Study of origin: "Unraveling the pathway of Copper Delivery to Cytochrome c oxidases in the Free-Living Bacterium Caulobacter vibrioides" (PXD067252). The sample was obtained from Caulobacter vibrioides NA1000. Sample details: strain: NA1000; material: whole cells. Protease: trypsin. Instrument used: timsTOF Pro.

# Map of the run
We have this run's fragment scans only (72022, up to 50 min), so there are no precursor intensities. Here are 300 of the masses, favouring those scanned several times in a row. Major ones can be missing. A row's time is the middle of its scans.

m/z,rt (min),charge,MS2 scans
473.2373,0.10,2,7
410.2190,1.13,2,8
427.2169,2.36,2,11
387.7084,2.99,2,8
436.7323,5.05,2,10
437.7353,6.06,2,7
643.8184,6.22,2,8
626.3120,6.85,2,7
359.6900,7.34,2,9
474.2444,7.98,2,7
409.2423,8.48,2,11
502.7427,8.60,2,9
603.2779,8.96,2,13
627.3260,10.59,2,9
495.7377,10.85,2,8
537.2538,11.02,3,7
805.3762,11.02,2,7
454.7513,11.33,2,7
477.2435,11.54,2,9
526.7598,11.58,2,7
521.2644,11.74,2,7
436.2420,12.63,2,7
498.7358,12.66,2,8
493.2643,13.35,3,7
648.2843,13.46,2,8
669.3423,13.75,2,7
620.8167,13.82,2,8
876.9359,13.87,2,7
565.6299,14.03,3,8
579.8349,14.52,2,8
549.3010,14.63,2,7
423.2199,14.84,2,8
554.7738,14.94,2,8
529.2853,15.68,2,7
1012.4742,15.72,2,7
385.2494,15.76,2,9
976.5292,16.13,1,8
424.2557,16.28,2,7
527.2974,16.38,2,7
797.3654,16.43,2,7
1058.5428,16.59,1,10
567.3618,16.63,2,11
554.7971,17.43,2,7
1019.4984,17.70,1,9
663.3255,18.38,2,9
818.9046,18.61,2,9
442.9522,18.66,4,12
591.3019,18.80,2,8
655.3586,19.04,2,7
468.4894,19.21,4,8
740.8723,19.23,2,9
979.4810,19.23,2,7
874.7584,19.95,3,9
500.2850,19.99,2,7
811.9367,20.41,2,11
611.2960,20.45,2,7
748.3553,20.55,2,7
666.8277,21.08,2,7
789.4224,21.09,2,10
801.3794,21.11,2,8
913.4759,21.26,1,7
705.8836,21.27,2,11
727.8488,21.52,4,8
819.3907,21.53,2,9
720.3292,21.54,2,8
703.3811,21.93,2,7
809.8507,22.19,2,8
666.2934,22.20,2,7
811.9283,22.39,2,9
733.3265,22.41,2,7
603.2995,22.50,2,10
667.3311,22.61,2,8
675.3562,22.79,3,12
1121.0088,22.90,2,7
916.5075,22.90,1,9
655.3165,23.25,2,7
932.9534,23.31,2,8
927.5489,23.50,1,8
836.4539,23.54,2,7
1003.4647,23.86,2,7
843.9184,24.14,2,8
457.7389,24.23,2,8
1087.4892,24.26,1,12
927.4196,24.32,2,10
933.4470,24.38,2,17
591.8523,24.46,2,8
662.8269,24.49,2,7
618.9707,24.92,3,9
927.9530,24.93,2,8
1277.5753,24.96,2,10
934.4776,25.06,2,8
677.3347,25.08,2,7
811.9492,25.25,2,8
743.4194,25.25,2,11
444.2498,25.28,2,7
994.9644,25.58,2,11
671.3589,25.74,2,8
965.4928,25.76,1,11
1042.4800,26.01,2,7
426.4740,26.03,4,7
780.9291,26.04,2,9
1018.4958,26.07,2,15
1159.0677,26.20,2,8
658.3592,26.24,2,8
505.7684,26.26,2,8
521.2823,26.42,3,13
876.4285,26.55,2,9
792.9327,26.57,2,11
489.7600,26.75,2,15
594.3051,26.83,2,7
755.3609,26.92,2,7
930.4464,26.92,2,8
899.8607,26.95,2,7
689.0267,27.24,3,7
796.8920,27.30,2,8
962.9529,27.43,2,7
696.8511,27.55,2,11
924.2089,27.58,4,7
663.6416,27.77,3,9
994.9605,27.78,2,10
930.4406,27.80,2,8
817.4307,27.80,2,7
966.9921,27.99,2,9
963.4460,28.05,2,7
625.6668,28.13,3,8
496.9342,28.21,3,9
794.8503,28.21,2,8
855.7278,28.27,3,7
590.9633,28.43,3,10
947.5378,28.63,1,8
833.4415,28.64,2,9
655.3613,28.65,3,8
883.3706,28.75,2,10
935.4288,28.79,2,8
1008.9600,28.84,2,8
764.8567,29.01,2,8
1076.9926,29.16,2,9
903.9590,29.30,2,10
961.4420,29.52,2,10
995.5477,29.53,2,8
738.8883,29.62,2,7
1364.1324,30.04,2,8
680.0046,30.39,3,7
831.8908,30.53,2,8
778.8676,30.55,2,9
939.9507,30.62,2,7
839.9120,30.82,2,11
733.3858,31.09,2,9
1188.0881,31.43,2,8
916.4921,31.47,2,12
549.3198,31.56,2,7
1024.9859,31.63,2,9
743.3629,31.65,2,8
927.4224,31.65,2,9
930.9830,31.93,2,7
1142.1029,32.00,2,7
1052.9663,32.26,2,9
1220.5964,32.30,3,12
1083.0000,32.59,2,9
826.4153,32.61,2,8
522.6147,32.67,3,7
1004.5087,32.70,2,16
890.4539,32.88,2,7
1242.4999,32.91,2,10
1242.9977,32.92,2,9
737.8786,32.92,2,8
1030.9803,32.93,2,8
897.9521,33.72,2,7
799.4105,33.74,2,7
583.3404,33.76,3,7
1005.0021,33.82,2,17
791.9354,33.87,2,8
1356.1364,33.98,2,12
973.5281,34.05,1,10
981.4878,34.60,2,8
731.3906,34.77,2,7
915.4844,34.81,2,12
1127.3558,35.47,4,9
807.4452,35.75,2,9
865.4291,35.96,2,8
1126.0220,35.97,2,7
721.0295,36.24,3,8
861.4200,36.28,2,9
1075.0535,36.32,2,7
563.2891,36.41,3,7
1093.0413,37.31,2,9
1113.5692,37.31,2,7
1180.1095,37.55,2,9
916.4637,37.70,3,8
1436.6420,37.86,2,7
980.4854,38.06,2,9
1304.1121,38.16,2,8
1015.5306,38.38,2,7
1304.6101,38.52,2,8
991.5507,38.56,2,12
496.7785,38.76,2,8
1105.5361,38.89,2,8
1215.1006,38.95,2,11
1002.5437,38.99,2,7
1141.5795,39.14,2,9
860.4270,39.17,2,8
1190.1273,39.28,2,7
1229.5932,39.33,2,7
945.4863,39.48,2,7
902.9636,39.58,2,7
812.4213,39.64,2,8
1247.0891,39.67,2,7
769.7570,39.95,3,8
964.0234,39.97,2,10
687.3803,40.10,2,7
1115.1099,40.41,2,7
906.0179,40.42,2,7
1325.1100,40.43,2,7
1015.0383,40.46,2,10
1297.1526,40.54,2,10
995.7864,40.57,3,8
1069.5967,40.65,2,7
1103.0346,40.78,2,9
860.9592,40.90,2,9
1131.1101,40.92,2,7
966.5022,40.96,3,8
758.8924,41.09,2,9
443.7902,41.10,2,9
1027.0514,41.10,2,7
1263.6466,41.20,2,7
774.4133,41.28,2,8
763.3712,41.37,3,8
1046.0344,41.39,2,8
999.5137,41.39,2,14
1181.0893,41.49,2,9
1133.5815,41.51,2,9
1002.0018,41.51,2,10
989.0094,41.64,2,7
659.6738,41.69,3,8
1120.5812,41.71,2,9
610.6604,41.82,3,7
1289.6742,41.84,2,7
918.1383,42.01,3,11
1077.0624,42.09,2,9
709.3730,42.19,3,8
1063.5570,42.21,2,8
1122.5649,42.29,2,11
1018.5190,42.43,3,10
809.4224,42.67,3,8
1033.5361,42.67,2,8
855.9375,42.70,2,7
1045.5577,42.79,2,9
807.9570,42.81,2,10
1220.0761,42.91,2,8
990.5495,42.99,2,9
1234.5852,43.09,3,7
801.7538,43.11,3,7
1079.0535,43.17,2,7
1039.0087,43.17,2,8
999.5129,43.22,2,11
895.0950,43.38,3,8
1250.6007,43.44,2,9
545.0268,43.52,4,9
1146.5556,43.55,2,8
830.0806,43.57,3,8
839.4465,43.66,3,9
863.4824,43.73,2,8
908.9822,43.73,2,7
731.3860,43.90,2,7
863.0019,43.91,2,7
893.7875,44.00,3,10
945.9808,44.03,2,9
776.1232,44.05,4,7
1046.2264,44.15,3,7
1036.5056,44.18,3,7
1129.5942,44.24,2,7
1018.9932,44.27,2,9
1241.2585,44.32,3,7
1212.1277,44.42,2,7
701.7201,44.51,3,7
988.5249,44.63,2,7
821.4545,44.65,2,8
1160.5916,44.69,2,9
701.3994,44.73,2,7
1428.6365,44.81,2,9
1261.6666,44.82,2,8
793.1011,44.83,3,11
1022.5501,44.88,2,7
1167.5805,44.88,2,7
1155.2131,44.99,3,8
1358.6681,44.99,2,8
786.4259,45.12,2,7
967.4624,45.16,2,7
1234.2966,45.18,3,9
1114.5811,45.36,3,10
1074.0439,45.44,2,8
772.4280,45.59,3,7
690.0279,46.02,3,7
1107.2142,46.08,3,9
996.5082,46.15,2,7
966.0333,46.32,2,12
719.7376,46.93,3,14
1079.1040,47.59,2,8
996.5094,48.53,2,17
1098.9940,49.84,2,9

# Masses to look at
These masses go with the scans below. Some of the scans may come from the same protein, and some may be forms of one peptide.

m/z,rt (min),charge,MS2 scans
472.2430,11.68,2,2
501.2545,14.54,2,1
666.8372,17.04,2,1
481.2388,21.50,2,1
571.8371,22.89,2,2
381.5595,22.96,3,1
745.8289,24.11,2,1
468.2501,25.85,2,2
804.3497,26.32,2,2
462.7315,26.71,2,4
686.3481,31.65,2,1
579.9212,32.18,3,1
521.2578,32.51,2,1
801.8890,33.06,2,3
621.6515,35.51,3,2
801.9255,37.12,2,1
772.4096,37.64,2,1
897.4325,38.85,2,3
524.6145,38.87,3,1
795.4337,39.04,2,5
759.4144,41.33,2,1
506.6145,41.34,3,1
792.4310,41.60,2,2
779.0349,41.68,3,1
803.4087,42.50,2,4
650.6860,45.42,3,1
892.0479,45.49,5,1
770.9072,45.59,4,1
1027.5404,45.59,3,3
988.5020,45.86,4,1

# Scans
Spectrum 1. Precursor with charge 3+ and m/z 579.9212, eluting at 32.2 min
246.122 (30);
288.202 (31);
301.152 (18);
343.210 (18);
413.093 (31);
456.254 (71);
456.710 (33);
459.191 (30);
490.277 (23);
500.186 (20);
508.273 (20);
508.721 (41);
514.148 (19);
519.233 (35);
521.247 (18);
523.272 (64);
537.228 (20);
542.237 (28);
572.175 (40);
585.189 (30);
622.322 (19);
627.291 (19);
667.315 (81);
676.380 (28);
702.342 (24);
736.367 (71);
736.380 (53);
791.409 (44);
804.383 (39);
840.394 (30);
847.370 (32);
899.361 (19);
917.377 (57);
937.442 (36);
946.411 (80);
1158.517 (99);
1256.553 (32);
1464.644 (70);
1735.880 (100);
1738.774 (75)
Identified fragments: 288.20: y2 +LR, 946.41: y8, 542.24: y9++ +H, 1464.64: y12 +AFY, 301.15: y5-H2O++
Potential peptides: {"C(+57.02)LAFYHPDDESDLR": 0.90}
From: 5-dehydro-2-deoxygluconokinase IolC (iolC, A0A0H3C6B4)

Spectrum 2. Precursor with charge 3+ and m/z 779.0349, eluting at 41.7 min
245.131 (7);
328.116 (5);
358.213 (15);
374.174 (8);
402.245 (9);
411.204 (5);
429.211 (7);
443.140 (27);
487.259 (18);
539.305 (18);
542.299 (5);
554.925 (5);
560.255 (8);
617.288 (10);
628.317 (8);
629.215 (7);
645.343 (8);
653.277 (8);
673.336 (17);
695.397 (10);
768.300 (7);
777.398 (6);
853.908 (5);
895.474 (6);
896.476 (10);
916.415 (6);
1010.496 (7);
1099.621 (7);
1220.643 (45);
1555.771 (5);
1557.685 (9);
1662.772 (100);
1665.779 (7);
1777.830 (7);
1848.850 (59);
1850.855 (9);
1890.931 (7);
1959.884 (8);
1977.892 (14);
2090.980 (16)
Identified fragments: 402.25: y4, 539.31: y5 +H, 695.40: y7 +GV, 895.47: y9 +AE, 1010.50: y10 +D, 1220.64: y12 +PL, 1662.77: y16, 1848.85: y17 +W, 1977.89: y18 +E, 2090.98: y19 +I, 245.13: b2 +LM, 358.21: b3 +I, 487.26: b4 +E, 673.34: b5 +W, 916.42: y17-NH3++, 1959.88: y18-H2O, 645.34: a5, 328.12: int. PDD, 374.17: int. MIE, 411.20: int. IEW-H2O, 429.21: int. IEW, 443.14: int. PDDD, 560.26: int. MIEW, 653.28: int. PDDDPL
Potential peptides: {"LMIEWPDDDPLDAEGVHGVAR": 0.99}
From: Ribonuclease, CafA family (CCNA_02426, A0A0H3C9R2)

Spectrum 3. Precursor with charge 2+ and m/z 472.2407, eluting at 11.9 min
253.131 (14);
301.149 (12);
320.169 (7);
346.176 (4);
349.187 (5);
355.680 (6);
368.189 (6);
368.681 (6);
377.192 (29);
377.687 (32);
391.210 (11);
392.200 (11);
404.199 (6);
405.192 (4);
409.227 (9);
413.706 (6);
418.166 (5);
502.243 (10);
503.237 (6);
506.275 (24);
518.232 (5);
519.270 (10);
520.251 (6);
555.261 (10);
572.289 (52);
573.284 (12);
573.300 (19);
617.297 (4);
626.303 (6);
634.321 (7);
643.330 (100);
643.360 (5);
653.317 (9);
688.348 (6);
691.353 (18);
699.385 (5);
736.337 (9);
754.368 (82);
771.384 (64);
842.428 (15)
Identified fragments: 253.13: y2 +PH, 409.23: y3 +R, 572.29: y4 +Y, 643.33: y5 +A, 771.38: y6 +Q, 842.43: y7 +A, 301.15: b3 +TAQ, 691.35: b6 +AYR, 346.18: b6++, 392.20: y3-NH3, 555.26: y4-NH3, 626.30: y5-NH3, 754.37: y6-NH3, 377.69: y6-NH3++, 518.23: b5-NH3, 320.17: int. YR
Potential peptides: {"TAQAYRPH": 0.99}
From: M14 peptidase-family protein (CCNA_01036, A0A0H3C6B8)

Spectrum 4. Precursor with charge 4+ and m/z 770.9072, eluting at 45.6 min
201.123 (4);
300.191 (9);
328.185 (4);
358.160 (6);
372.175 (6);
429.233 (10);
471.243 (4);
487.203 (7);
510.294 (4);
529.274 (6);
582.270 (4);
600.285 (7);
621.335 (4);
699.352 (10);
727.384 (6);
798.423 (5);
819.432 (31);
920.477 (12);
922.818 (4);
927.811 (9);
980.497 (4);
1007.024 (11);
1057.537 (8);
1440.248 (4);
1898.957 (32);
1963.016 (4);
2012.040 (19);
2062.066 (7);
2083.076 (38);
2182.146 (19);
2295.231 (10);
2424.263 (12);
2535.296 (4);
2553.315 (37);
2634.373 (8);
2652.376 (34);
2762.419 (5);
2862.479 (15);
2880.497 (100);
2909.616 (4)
Identified fragments: 819.43: y7, 920.48: y8 +T, 1057.54: y9 +H, 529.27: y9++, 621.34: y11++ +AI, 1898.96: y17, 2012.04: y18 +I, 2083.08: y19 +A, 2182.15: y20 +V, 2295.23: y21 +L, 2424.26: y22 +E, 2553.32: y23 +E, 2652.38: y24 +V, 927.81: y25+++ +E, 2880.50: y26 +V, 201.12: b2 +TV, 300.19: b3 +V, 429.23: b4 +E, 2535.30: y23-H2O, 2634.37: y24-H2O, 2862.48: y26-H2O, 510.29: b5-H2O, 328.19: int. VVE, 358.16: int. EVE, 372.18: int. EEL, 471.24: int. VEEL, 487.20: int. EVEE
Potential peptides: {"TVVEVEELVAIGELDKDAIHTPGIYVDR": 0.99}
From: Succinyl-CoA:3-ketoacid-coenzyme A transferase subunit A (CCNA_00206, A0A0H3C5D7)

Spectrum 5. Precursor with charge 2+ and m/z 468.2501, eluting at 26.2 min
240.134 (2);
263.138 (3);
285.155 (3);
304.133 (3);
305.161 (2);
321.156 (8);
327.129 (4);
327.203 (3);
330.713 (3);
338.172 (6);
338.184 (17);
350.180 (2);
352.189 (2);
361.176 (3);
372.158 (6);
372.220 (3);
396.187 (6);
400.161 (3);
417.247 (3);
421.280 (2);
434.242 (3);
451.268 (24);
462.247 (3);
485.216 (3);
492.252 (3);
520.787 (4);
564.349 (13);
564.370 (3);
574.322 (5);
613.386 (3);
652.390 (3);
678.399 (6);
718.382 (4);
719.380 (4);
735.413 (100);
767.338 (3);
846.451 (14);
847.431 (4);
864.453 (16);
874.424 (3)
Identified fragments: 338.18: y2 +YR, 451.27: y3 +I, 564.35: y4 +L, 678.40: y5 +N, 735.41: y6 +G, 864.45: y7 +E, 372.16: b4, 321.16: y2-NH3, 434.24: y3-NH3, 718.38: y6-NH3, 846.45: y7-H2O, 847.43: y7-NH3, 285.16: int. GNL
Potential peptides: {"AEGNLIYR": 0.99}
From: Succinyl-CoA:3-ketoacid-coenzyme A transferase subunit A (CCNA_00206, A0A0H3C5D7)

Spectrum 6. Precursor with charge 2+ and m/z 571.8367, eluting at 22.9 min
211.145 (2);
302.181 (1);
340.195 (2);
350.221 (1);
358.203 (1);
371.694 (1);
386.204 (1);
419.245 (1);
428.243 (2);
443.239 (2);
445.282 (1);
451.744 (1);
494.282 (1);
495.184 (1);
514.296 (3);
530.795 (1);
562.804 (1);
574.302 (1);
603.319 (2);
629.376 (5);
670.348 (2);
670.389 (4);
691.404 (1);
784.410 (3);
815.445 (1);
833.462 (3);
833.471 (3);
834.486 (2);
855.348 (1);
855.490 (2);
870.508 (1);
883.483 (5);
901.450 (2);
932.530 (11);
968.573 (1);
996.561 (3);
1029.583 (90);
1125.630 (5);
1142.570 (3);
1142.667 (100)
Identified fragments: 514.30: y6, 833.46: y8 +YR, 932.53: y9 +V, 1029.58: y10 +P, 211.15: b2 +LP, 629.38: b5 +VYR, 996.56: b10, 1142.67: parent
Potential peptides: {"LPVYRPGGGVK": 0.99}
From: Putative outer membrane protein CC_0351 (CC_0351, Q9AB80)

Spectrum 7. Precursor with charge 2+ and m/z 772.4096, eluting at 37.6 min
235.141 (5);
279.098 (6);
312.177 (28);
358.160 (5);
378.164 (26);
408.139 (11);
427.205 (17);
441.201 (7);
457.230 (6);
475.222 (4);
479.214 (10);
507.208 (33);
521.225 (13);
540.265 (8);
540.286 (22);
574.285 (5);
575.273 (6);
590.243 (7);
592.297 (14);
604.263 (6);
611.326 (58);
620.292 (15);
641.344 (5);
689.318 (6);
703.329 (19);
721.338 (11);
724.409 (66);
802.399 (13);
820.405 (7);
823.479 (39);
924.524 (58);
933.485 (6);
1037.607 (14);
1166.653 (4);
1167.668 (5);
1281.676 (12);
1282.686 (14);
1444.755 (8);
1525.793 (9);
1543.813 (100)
Identified fragments: 312.18: y2 +HR, 427.21: y3 +D, 540.29: y4 +I, 611.33: y5 +A, 724.41: y6 +L, 823.48: y7 +V, 924.52: y8 +T, 1037.61: y9 +L, 1166.65: y10 +E, 1281.68: y11 +D, 641.34: y11++, 1444.76: y12 +Y, 378.16: b3 +VYD, 507.21: b4 +E, 620.29: b5 +L, 721.34: b6 +T, 820.41: b7 +V, 933.49: b8 +L, 703.33: b6-H2O, 802.40: b7-H2O, 235.14: a2, 479.21: a4, 592.30: a5, 1543.81: parent, 279.10: int. YD, 358.16: int. DEL, 408.14: int. YDE, 521.23: int. YDEL, 1282.69: y11 M+1
Potential peptides: {"VYDELTVLAIDHR": 0.99}
From: 5-dehydro-2-deoxygluconokinase IolC (iolC, A0A0H3C6B4)

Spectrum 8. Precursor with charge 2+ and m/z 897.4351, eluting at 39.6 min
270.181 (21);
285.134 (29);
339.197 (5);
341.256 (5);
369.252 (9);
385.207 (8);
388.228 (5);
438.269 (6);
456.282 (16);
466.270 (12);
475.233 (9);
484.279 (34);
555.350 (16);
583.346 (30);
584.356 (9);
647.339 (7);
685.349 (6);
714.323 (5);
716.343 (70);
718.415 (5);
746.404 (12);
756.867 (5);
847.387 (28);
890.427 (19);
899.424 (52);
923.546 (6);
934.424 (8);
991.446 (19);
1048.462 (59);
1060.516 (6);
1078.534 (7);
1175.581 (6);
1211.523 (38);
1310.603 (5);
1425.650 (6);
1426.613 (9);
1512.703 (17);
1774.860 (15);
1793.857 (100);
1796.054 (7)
Identified fragments: 475.23: y3 +WNR, 716.34: y6 +PSG, 847.39: y7 +M, 934.42: y8 +S, 991.45: y9 +G, 1048.46: y10 +G, 1211.52: y11 +Y, 1310.60: y12 +V, 270.18: b3 +VGL, 369.25: b4 +V, 484.28: b5 +D, 583.35: b6 +V, 746.40: b7 +Y, 1078.53: b11, 1175.58: b12 +P, 466.27: b5-H2O, 1060.52: b11-H2O, 341.26: a4, 456.28: a5, 555.35: a6, 718.42: a7, 1793.86: parent, 385.21: int. GLVD
Potential peptides: {"VGLVDVYGGSMPSGWNR": 0.99}
From: M14 peptidase-family protein (CCNA_01036, A0A0H3C6B8)

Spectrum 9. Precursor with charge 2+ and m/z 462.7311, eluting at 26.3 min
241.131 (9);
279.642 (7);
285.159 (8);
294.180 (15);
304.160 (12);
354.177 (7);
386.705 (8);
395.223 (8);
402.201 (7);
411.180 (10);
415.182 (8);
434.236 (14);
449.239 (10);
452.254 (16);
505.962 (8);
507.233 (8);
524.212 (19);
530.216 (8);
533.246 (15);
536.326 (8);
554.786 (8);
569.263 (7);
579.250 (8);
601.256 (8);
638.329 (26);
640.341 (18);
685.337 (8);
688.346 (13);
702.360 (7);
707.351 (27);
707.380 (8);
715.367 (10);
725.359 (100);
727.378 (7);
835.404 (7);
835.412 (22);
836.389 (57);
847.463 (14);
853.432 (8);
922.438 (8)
Identified fragments: 294.18: y2 +FK, 395.22: y3 +T, 452.25: y4 +G, 638.33: y5 +W, 725.36: y6 +S, 853.43: y7 +Q, 434.24: y4-H2O, 707.35: y6-H2O, 354.18: y6-H2O++, 835.41: y7-H2O, 836.39: y7-NH3
Potential peptides: {"AQSWGTFK": 0.99}
From: M14 peptidase-family protein (CCNA_01036, A0A0H3C6B8)

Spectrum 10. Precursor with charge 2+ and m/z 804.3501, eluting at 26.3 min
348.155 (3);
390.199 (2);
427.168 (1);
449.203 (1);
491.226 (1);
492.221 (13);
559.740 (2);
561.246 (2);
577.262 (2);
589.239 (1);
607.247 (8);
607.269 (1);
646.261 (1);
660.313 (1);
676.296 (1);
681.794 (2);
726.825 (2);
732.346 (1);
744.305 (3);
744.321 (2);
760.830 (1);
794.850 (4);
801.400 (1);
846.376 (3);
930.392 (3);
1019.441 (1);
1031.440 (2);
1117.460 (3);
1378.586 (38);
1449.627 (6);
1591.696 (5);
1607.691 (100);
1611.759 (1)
Identified fragments: 492.22: y4, 607.25: y5 +N(+0.98), 744.31: y6 +H, 930.39: y7 +W, 1031.44: y8 +T, 559.74: y9++ +S, 1378.59: y11 +PY, 1449.63: y12 +A, 760.83: y13++ +A, 577.26: b6, 589.24: y5-H2O, 846.38: b8-H2O, 1607.69: parent, 348.16: int. PYS, 449.20: int. PYST
Potential peptides: {"SAAPYSTWHN(+0.98)GMER": 0.99}
From: M14 peptidase-family protein (CCNA_01036, A0A0H3C6B8)

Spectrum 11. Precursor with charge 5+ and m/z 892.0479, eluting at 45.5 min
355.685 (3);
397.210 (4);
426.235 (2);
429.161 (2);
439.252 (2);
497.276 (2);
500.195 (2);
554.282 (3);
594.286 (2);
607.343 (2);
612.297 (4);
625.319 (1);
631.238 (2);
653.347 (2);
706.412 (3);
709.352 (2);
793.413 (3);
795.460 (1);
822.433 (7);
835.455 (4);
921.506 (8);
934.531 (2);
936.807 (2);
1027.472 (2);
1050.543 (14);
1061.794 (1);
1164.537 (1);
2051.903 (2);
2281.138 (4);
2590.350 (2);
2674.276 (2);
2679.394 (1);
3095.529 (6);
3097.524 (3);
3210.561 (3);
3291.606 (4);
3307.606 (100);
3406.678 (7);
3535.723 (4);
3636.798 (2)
Identified fragments: none
Potential peptides: none found

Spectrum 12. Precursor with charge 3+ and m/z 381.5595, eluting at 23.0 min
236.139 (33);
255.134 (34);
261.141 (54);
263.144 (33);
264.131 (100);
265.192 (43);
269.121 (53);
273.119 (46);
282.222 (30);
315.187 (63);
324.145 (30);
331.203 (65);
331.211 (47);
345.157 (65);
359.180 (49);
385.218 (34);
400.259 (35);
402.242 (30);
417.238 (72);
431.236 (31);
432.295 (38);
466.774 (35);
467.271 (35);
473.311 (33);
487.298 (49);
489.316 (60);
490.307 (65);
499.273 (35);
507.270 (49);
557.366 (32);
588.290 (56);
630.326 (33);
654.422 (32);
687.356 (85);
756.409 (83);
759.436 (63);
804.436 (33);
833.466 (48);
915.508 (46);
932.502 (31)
Identified fragments: 417.24: y5, 833.47: y8 +YRP, 466.77: y9++ +V, 315.19: b5++, 915.51: y9-NH3, 282.22: a3
Potential peptides: {"LPVYRPGGGVK": 0.90}
From: Putative outer membrane protein CC_0351 (CC_0351, Q9AB80)

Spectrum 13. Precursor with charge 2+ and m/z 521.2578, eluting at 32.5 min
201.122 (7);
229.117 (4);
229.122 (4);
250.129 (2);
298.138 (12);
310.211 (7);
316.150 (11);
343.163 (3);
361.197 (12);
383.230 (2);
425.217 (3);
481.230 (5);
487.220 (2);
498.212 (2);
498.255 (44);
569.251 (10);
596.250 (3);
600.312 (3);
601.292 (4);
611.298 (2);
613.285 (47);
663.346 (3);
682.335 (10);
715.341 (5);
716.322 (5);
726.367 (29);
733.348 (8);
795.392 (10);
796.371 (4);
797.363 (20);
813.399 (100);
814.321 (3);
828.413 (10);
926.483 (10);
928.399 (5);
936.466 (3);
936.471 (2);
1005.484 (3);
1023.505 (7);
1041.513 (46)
Identified fragments: 361.20: y2 +WR, 498.26: y3 +H, 613.29: y4 +D, 726.37: y5 +L, 813.40: y6 +S, 926.48: y7 +L, 229.12: b2 +DL, 316.15: b3 +S, 481.23: y3-NH3, 596.25: y4-NH3, 795.39: y6-H2O, 796.37: y6-NH3, 298.14: b3-H2O, 201.12: a2, 1041.51: parent
Potential peptides: {"DLSLDHWR": 0.99}
From: D-xylose 1-dehydrogenase (CCNA_03279, A0A0H3CBY5)
Looks chimeric with: LMDLAC(+57.02)YR (2+), giving 498.21: y3, 569.25: y4, 682.34: y5, 797.36: y6, 928.40: y7

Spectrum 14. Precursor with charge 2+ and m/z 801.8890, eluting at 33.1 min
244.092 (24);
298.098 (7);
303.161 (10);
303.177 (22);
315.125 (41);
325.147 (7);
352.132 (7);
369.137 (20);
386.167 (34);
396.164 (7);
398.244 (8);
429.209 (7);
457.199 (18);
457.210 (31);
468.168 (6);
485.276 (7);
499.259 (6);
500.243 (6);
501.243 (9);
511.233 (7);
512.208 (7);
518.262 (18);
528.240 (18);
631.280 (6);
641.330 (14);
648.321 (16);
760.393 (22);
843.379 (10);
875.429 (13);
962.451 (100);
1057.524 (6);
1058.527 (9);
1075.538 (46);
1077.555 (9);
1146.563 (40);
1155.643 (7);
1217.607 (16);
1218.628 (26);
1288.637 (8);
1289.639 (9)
Identified fragments: 303.18: y2 +QR, 518.26: y4 +NT, 760.39: y6 +IE, 875.43: y7 +D, 962.45: y8 +S, 1075.54: y9 +L, 1146.56: y10 +A, 1217.61: y11 +A, 1288.64: y12 +A, 244.09: b2 +NE, 315.13: b3 +A, 386.17: b4 +A, 457.20: b5 +A, 528.24: b6 +A, 641.33: b7 +L, 843.38: b9 +SD, 501.24: y4-NH3, 429.21: y7-H2O++, 1057.52: y9-H2O, 1058.53: y9-NH3, 298.10: b3-NH3, 369.14: b4-NH3, 500.24: a6, 1289.64: y12 M+1
Potential peptides: {"NEAAAALSDIENTQR": 0.99}
From: Uncharacterized protein (CCNA_00113, A0A0H3C590)

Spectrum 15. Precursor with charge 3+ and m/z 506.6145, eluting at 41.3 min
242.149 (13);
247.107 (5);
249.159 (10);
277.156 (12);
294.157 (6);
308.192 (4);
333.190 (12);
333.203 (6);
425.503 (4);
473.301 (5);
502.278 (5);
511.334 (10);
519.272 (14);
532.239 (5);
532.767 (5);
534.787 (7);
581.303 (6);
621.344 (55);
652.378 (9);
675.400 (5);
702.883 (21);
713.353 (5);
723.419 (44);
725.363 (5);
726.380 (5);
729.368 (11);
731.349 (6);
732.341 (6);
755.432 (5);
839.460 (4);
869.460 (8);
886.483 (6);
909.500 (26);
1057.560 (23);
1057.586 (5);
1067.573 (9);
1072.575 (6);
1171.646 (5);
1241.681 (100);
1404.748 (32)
Identified fragments: 333.19: y2 +WK, 519.27: y3 +W, 731.35: y5 +PD, 1057.56: y8 +GIR, 1241.68: y10 +AL, 621.34: y10++, 1404.75: y11 +Y, 702.88: y11++, 277.16: b2 +LY, 713.35: y5-H2O, 249.16: a2, 242.15: int. ALG
Potential peptides: {"LYALGIRPDWWK": 0.99}
From: 5-dehydro-2-deoxygluconokinase IolC (iolC, A0A0H3C6B4)

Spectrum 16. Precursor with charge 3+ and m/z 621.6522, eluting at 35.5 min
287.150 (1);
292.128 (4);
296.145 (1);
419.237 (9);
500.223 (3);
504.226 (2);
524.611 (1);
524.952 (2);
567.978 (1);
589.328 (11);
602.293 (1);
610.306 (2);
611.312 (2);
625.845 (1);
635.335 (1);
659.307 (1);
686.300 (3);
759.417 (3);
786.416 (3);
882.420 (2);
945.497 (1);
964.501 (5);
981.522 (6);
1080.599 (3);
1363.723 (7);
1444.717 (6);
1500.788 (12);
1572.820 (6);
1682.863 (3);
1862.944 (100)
Identified fragments: 419.24: y3 +FRP, 981.52: y8, 1080.60: y9 +V, 589.33: y10++ +P, 1363.72: y11 +W, 1500.79: y12 +H, 786.42: y13++ +A, 524.61: y13+++, 292.13: b2 +YQ, 500.22: b4 +AH, 686.30: b5 +W, 882.42: b7 +PV, 1444.72: b12, 964.50: y8-NH3, 1682.86: y14-NH3, 1862.94: parent
Potential peptides: {"YQAHWPVPPRPDFRP": 0.99}
From: DUF1353 domain-containing protein (CCNA_00582, A0A0H3C5T5)

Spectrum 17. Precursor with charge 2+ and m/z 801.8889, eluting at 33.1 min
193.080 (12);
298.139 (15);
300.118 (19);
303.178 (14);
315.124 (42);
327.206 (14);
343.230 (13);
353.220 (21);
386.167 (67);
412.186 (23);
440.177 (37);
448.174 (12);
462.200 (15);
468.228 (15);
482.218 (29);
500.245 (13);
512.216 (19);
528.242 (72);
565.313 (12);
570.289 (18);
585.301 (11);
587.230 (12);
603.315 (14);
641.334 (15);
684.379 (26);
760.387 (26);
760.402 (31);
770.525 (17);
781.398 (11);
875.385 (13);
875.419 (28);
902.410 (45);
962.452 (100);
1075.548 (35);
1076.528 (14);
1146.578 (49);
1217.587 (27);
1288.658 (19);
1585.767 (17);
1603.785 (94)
The same precursor as scan 14 and at about the same time. Recurring here: that scan's b7, y2, y6, y7, y8, y9, y10 and y12.
Identified fragments: 303.18: y2 +QR, 760.40: y6, 875.42: y7 +D, 962.45: y8 +S, 1075.55: y9 +L, 1146.58: y10 +A, 1288.66: y12 +AA, 315.12: b3 +NEA, 386.17: b4 +A, 528.24: b6 +AA, 641.33: b7 +L, 440.18: b5-NH3, 500.25: a6, 327.21: int. AAAL
Potential peptides: {"NEAAAALSDIENTQR": 0.99}
From: Uncharacterized protein (CCNA_00113, A0A0H3C590)

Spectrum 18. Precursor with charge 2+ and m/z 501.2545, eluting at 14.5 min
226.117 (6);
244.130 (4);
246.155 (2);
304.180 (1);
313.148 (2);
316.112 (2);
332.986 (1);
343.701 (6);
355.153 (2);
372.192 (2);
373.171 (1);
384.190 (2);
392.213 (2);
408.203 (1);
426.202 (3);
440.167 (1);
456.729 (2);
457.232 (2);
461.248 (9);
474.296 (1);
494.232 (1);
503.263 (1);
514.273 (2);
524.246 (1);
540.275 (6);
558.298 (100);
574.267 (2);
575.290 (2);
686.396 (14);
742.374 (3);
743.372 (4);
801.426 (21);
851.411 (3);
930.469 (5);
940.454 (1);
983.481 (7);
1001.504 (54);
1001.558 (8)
Identified fragments: 246.16: y2 +AR, 461.25: y5 +GTG, 558.30: y6 +P, 686.40: y7 +K, 343.70: y7++, 801.43: y8 +D, 930.47: y9 +E, 316.11: b3 +AED, 392.21: y8-H2O++, 456.73: y9-H2O++, 426.20: b4-H2O, 1001.50: parent, 244.13: int. DK, 373.17: int. EDK, 384.19: int. PGTGA
Potential peptides: {"AEDKPGTGAR": 0.99}
From: M14 peptidase-family protein (CCNA_01036, A0A0H3C6B8)

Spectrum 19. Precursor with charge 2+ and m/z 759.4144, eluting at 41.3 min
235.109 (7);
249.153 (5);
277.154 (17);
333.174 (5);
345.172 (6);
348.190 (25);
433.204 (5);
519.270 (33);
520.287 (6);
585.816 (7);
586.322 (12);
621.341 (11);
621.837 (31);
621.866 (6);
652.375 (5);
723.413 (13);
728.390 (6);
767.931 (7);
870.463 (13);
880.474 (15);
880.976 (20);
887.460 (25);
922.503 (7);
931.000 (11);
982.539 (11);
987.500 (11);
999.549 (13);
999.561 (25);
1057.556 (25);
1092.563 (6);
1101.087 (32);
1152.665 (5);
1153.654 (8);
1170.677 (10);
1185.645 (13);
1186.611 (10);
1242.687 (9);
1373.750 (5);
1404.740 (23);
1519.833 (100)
Same neutral mass as scan 15, at another charge and at about the same time. The peaks in common include scan 15's b2, y3, y8, y10++ and y11.
Identified fragments: 519.27: y3 +WWK, 1057.56: y8, 621.34: y10++ +AL, 1404.74: y11 +Y, 277.15: b2 +LY, 348.19: b3 +A, 999.56: b9, 1185.65: b10 +W, 982.54: b9-NH3
Potential peptides: {"LYALGIRPDWWK": 0.99}
From: 5-dehydro-2-deoxygluconokinase IolC (iolC, A0A0H3C6B4)

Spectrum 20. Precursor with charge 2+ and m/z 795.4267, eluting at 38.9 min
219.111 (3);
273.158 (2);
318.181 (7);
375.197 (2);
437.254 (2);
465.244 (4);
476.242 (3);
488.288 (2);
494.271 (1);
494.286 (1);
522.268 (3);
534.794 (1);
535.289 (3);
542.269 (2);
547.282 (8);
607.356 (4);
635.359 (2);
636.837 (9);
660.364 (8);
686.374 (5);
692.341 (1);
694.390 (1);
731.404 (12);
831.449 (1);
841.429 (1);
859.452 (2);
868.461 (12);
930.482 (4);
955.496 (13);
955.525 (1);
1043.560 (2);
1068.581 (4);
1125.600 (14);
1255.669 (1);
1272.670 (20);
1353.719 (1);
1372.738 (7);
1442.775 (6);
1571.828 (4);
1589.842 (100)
Identified fragments: 375.20: y3 +EAR, 476.24: y4 +T, 547.28: y5 +A, 660.36: y6 +L, 731.40: y7 +A, 868.46: y8 +H, 955.50: y9 +S, 1068.58: y10 +L, 534.79: y10++, 1125.60: y11 +G, 1272.67: y12 +F, 636.84: y12++, 686.37: y13++ +V, 1442.78: y14 +A, 219.11: b2 +FA, 318.18: b3 +V, 465.24: b4 +F, 522.27: b5 +G, 635.36: b6 +L, 859.45: b8 +SH, 930.48: b9 +A, 1043.56: b10 +L, 1353.72: y13-H2O, 841.43: b8-H2O, 437.25: a4, 607.36: a6, 831.45: a8, 1589.84: parent
Potential peptides: {"FAVFGLSHALATEAR": 0.99}
From: D-xylose 1-dehydrogenase (CCNA_03279, A0A0H3CBY5)

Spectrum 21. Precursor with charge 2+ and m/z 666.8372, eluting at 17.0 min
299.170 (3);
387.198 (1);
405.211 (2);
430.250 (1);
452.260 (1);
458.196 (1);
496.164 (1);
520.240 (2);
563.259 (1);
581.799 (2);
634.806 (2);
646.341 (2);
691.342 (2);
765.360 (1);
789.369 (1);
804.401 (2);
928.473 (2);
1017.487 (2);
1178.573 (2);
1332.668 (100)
Identified fragments: 405.21: y3 +ETR, 520.24: y4 +D, 804.40: y7 +AGR, 299.17: b3 +AVQ, 928.47: b9, 387.20: y3-H2O, 1017.49: y9-NH3
Potential peptides: {"AVQMVAGRDETR": 0.90}
From: 5-dehydro-2-deoxygluconokinase IolC (iolC, A0A0H3C6B4)

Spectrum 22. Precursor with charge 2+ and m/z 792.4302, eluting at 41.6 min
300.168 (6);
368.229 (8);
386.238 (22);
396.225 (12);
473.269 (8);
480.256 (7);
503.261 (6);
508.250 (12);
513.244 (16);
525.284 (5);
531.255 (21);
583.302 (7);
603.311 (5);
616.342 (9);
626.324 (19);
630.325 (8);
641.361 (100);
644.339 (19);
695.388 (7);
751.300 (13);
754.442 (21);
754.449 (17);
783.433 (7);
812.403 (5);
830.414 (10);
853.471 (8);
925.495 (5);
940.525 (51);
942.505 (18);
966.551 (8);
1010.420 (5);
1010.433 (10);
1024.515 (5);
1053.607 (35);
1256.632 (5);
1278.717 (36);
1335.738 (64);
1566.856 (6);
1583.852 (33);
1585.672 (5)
Identified fragments: 386.24: y4, 473.27: y5 +S, 641.36: y7 +PA, 754.44: y8 +I, 940.53: y9 +W, 1053.61: y10 +I, 1278.72: y13 +PGA, 1335.74: y14 +G, 531.26: b6, 644.34: b7 +I, 830.41: b8 +W, 368.23: y4-H2O, 513.24: b6-H2O, 626.32: b7-H2O, 812.40: b8-H2O, 925.50: b9-H2O, 503.26: a6, 616.34: a7, 1583.85: parent, 300.17: int. IW, 525.28: int. PGAIW
Potential peptides: {"TFGPGAIWIPASPAAK": 0.99}
From: M14 peptidase-family protein (CCNA_01036, A0A0H3C6B8)
Looks chimeric with: MAGLRPAGVIC(+57.02)EIMKDDGSMAR (3+), giving 751.30: y7, 853.47: b9, 966.55: b10, 1010.43: y9

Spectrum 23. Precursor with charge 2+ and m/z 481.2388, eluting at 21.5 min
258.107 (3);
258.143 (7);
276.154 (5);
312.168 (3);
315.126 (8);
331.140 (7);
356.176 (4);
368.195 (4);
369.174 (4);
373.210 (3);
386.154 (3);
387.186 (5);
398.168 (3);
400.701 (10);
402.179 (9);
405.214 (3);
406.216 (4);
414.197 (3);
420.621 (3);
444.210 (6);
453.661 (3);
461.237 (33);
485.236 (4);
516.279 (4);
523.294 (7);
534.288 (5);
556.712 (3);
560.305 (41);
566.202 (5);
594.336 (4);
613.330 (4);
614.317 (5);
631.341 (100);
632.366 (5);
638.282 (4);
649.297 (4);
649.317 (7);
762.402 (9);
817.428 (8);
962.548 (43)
Identified fragments: 276.15: y2 +EK, 461.24: y4 +GQ, 560.31: y5 +V, 631.34: y6 +A, 817.43: y7 +W, 331.14: b3 +SGW, 402.18: b4 +A, 258.14: y2-H2O, 387.19: y3-NH3, 444.21: y4-NH3, 613.33: y6-H2O, 614.32: y6-NH3, 400.70: y7-NH3++, 258.11: int. QE, 414.20: int. VGQE
Potential peptides: {"SGWAVGQEK": 0.99}
From: M14 peptidase-family protein (CCNA_01036, A0A0H3C6B8)

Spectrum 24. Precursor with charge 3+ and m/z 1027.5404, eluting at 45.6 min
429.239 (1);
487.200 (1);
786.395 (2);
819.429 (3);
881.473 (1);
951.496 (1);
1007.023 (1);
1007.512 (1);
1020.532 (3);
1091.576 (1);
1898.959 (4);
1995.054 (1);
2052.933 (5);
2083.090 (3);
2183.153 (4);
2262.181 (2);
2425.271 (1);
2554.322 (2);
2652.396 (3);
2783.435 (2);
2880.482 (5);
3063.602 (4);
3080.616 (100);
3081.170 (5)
Same neutral mass as scan 4, in a different charge state and at about the same time. The peaks in common include that scan's b4, y7, y17, y19, y24 and y26.
Identified fragments: 819.43: y7, 1898.96: y17, 2083.09: y19 +AI, 1091.58: y20++ +V, 2652.40: y24, 2880.48: y26 +VE, 429.24: b4, 786.40: b7 +VEE, 2262.18: b21, 1995.05: y18-NH3, 881.47: b8-H2O, 3080.62: parent
Potential peptides: {"TVVEVEELVAIGELDKDAIHTPGIYVDR": 0.90}
From: Succinyl-CoA:3-ketoacid-coenzyme A transferase subunit A (CCNA_00206, A0A0H3C5D7)

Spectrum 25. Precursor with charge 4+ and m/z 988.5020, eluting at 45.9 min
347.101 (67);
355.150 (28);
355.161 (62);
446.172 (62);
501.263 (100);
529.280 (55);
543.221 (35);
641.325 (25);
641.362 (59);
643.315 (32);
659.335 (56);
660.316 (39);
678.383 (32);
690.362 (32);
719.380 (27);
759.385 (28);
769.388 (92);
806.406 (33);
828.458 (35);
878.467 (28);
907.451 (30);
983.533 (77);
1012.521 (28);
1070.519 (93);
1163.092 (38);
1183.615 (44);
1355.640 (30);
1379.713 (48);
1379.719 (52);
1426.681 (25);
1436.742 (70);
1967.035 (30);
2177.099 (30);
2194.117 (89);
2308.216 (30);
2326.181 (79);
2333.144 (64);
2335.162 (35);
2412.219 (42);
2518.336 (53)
Identified fragments: 878.47: y16++, 1163.09: y21++, 2412.22: y22 +S, 641.36: b6, 983.53: b10, 1355.64: b14, 1426.68: b15 +A
Potential peptides: {"PFVPLSPSSAGGEEALSPMMPLPLVVAVLDSEDEKEGR": 0.60}
From: DUF1353 domain-containing protein (CCNA_00582, A0A0H3C5T5), if the peptide is right

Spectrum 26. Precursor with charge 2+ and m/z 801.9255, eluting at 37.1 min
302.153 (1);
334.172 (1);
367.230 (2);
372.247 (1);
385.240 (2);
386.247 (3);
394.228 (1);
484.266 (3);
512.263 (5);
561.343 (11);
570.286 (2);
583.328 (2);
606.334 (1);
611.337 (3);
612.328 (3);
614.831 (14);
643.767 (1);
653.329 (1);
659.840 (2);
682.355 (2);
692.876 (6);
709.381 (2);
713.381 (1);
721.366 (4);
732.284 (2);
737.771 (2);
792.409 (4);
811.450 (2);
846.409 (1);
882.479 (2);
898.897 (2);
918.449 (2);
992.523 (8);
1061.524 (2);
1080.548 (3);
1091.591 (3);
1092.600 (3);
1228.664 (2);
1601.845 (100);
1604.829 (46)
Identified fragments: 561.34: y5, 721.37: y6 +C(+57.02), 792.41: y7 +A, 992.52: y9 +TV, 1091.59: y10 +V, 1228.66: y11 +H, 614.83: y11++, 692.88: y13++ +GV, 512.26: b5, 611.34: b6 +V, 811.45: b8 +TV, 882.48: b9 +A, 570.29: b11++ +C(+57.02)P, 484.27: a5, 302.15: int. PGF, 1092.60: y10 M+1
Potential peptides: {"AFGVHVTVAC(+57.02)PGFIK": 0.99}
From: D-xylose 1-dehydrogenase (CCNA_03279, A0A0H3CBY5)

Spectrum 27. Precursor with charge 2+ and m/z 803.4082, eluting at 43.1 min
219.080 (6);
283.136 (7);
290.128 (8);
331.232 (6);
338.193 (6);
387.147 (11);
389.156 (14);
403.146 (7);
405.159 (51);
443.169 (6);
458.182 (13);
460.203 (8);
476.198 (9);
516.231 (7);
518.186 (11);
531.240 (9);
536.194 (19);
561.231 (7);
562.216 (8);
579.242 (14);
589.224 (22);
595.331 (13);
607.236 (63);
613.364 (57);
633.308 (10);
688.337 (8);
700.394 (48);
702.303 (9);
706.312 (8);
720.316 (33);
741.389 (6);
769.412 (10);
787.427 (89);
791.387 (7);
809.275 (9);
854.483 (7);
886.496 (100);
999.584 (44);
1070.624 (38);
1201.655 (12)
Identified fragments: 331.23: y3 +LAK, 613.36: y6 +PAN, 700.39: y7 +S, 787.43: y8 +S, 886.50: y9 +V, 999.58: y10 +I, 1070.62: y11 +A, 1201.66: y12 +M, 219.08: b2 +SM, 405.16: b3 +W, 536.19: b4 +M, 607.24: b5 +A, 720.32: b6 +I, 769.41: y8-H2O, 387.15: b3-H2O, 518.19: b4-H2O, 589.22: b5-H2O, 702.30: b6-H2O, 579.24: a5, 283.14: int. PAN
Potential peptides: {"SMWMAIVSSPANLAK": 0.99}
From: M14 peptidase-family protein (CCNA_01036, A0A0H3C6B8)

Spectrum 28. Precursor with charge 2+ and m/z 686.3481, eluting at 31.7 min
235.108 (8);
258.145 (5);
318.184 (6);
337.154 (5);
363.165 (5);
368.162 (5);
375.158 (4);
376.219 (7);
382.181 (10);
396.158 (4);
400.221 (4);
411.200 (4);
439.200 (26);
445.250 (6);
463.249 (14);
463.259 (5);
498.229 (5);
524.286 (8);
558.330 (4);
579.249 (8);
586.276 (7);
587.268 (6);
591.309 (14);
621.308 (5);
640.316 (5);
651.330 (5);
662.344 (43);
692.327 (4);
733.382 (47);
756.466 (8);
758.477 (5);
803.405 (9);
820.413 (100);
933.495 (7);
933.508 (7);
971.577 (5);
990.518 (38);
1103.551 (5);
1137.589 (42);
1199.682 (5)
Identified fragments: 376.22: y4, 463.25: y5 +S, 591.31: y6 +Q, 662.34: y7 +A, 733.38: y8 +A, 820.41: y9 +S, 933.50: y10 +I, 990.52: y11 +G, 1137.59: y12 +F, 235.11: b2 +AY, 382.18: b3 +F, 439.20: b4 +G, 621.31: b6-H2O, 692.33: b7-H2O, 411.20: a4, 258.15: int. GIS, 318.18: int. FGI, 368.16: int. YFG
Potential peptides: {"AYFGISAAQSAASK": 0.99}
From: Putative outer membrane protein CC_0351 (CC_0351, Q9AB80)

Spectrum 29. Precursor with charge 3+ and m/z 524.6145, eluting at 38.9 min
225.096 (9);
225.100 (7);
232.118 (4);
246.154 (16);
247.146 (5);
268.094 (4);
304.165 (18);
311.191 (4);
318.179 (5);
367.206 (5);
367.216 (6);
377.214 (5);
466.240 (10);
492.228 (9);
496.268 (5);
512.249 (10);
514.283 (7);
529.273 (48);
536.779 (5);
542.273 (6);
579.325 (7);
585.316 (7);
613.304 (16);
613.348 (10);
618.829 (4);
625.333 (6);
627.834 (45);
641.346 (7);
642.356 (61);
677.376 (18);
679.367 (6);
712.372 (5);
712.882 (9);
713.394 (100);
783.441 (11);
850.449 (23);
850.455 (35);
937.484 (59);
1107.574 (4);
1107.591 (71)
Against scan 20, the neutral mass is about 18.02 Da lighter. The peaks in common include scan 20's b3. Shifted by that mass: that scan's y5 to 529.27, y6 to 642.36, y7 to 713.39, y8 to 850.46, y9 to 937.48.
Identified fragments: 246.15: y2 +AR, 529.27: y5 +AT(-18.01)E, 642.36: y6 +L, 713.39: y7 +A, 850.46: y8 +H, 937.48: y9 +S, 1107.59: y11 +GL, 627.83: y12++ +F, 677.38: y13++ +V, 712.88: y14++ +A, 318.18: b3 +FAV, 512.25: y5-NH3, 625.33: y6-NH3, 618.83: y12-H2O++, 225.10: int. SH, 247.15: int. VF, 304.17: int. VFG
Potential peptides: {"FAVFGLSHALAT(-18.01)EAR": 0.60, "FAVFGLSHALATE(-18.01)AR": 0.25}
Too few site-determining ions to place the modification firmly.
From: D-xylose 1-dehydrogenase (CCNA_03279, A0A0H3CBY5)

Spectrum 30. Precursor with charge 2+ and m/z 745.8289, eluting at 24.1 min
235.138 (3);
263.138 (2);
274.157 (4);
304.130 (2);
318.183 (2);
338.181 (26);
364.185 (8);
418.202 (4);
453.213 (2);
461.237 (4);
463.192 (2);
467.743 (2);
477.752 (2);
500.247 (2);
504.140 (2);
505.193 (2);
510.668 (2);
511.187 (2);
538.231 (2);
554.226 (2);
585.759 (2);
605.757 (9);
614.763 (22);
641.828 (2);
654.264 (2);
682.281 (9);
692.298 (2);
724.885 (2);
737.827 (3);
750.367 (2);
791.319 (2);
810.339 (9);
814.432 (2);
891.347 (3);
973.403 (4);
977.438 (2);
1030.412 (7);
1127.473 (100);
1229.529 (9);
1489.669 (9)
Identified fragments: 338.18: y2 +YR, 453.21: y3 +D, 682.28: y6 +GGD, 810.34: y7 +Q, 973.40: y8 +Y, 1030.41: y9 +G, 1127.47: y10 +P, 614.76: y11++ +T, 263.14: b2 +VY, 364.19: b3 +T, 461.24: b4 +P, 605.76: y11-H2O++, 500.25: b5-H2O
Potential peptides: {"VYTPGYQGGDDYR": 0.99}
From: Putative outer membrane protein CC_0351 (CC_0351, Q9AB80)

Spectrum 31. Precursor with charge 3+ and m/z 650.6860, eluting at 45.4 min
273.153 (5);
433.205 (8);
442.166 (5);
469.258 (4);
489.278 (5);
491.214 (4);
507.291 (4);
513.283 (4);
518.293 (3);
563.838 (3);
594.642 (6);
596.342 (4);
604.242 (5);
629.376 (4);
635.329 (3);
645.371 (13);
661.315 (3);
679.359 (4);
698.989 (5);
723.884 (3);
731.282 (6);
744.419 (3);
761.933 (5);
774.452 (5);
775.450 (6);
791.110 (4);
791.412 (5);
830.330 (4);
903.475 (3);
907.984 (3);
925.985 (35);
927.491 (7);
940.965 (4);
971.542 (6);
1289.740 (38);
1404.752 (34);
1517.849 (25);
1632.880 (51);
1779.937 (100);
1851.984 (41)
Identified fragments: 774.45: y7, 563.84: y10++ +RPV, 1289.74: y11 +Y, 645.37: y11++, 1404.75: y12 +D, 1517.85: y13 +I, 1632.88: y14 +D, 1779.94: y15 +F, 925.99: y16++ +A, 433.21: b4, 661.32: b6 +ID, 491.21: int. FDID
Potential peptides: {"VAFDIDYRPVLWGLTGK": 0.99}
From: 5-dehydro-2-deoxygluconokinase IolC (iolC, A0A0H3C6B4)

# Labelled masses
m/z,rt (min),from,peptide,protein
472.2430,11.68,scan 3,TAQAYRPH,M14 peptidase-family protein (A0A0H3C6B8)
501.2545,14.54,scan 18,AEDKPGTGAR,M14 peptidase-family protein (A0A0H3C6B8)
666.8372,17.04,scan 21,AVQMVAGRDETR,iolC
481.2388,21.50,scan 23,SGWAVGQEK,M14 peptidase-family protein (A0A0H3C6B8)
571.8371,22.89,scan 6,LPVYRPGGGVK,CC_0351
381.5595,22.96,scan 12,LPVYRPGGGVK,CC_0351
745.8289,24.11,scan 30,VYTPGYQGGDDYR,CC_0351
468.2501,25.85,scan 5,AEGNLIYR,Succinyl-CoA:3-ketoacid-coenzyme A transferase subunit A (A0A0H3C5D7)
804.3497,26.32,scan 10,SAAPYSTWHN(+0.98)GMER,M14 peptidase-family protein (A0A0H3C6B8)
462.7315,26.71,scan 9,AQSWGTFK,M14 peptidase-family protein (A0A0H3C6B8)
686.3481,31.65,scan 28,AYFGISAAQSAASK,CC_0351
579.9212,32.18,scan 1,C(+57.02)LAFYHPDDESDLR,iolC
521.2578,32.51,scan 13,DLSLDHWR,D-xylose 1-dehydrogenase (A0A0H3CBY5)
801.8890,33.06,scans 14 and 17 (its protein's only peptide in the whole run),NEAAAALSDIENTQR,Uncharacterized protein (A0A0H3C590) (rests on one peptide)
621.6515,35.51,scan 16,YQAHWPVPPRPDFRP,DUF1353 domain-containing protein (A0A0H3C5T5)
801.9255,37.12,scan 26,AFGVHVTVAC(+57.02)PGFIK,D-xylose 1-dehydrogenase (A0A0H3CBY5)
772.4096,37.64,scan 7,VYDELTVLAIDHR,iolC
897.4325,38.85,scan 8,VGLVDVYGGSMPSGWNR,M14 peptidase-family protein (A0A0H3C6B8)
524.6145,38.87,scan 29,FAVFGLSHALAT(-18.01)EAR (site uncertain),D-xylose 1-dehydrogenase (A0A0H3CBY5)
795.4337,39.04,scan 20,FAVFGLSHALATEAR,D-xylose 1-dehydrogenase (A0A0H3CBY5)
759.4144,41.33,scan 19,LYALGIRPDWWK,iolC
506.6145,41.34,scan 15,LYALGIRPDWWK,iolC
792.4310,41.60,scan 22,TFGPGAIWIPASPAAK,M14 peptidase-family protein (A0A0H3C6B8)
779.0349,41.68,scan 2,LMIEWPDDDPLDAEGVHGVAR,"Ribonuclease, CafA family (A0A0H3C9R2)"
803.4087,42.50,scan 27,SMWMAIVSSPANLAK,M14 peptidase-family protein (A0A0H3C6B8)
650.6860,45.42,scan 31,VAFDIDYRPVLWGLTGK,iolC
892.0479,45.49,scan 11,unlabelled,-
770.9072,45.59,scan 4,TVVEVEELVAIGELDKDAIHTPGIYVDR,Succinyl-CoA:3-ketoacid-coenzyme A transferase subunit A (A0A0H3C5D7)
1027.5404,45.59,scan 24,TVVEVEELVAIGELDKDAIHTPGIYVDR,Succinyl-CoA:3-ketoacid-coenzyme A transferase subunit A (A0A0H3C5D7)
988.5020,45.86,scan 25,PFVPLSPSSAGGEEALSPMMPLPLVVAVLDSEDEKEGR (uncertain),"DUF1353 domain-containing protein (A0A0H3C5T5), if the peptide is right"

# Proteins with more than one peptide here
- Scans 1, 7, 15, 19, 21 and 31: 5 peptides of 5-dehydro-2-deoxygluconokinase IolC (iolC, A0A0H3C6B4). These scans cover residues 167-183, 359-371, 398-409, 468-481 and 526-537 of its 642 residues.
- Scans 3, 8, 9, 10, 18, 22, 23 and 27: 8 peptides of M14 peptidase-family protein (CCNA_01036, A0A0H3C6B8). These scans cover residues 109-123, 315-338, 527-534, 643-658, 691-707, 891-899 and 927-934 of its 949 residues.
- Scans 4, 5 and 24: 2 peptides of Succinyl-CoA:3-ketoacid-coenzyme A transferase subunit A (CCNA_00206, A0A0H3C5D7). These scans cover residues 163-170 and 187-214 of its 236 residues.
- Scans 6, 12, 28 and 30: 3 peptides of Putative outer membrane protein CC_0351 (CC_0351, Q9AB80). These scans cover residues 41-53 and 177-201 of its 254 residues.
- Scans 13, 20, 26 and 29: 3 peptides of D-xylose 1-dehydrogenase (CCNA_03279, A0A0H3CBY5). These scans cover residues 103-110 and 162-191 of its 278 residues.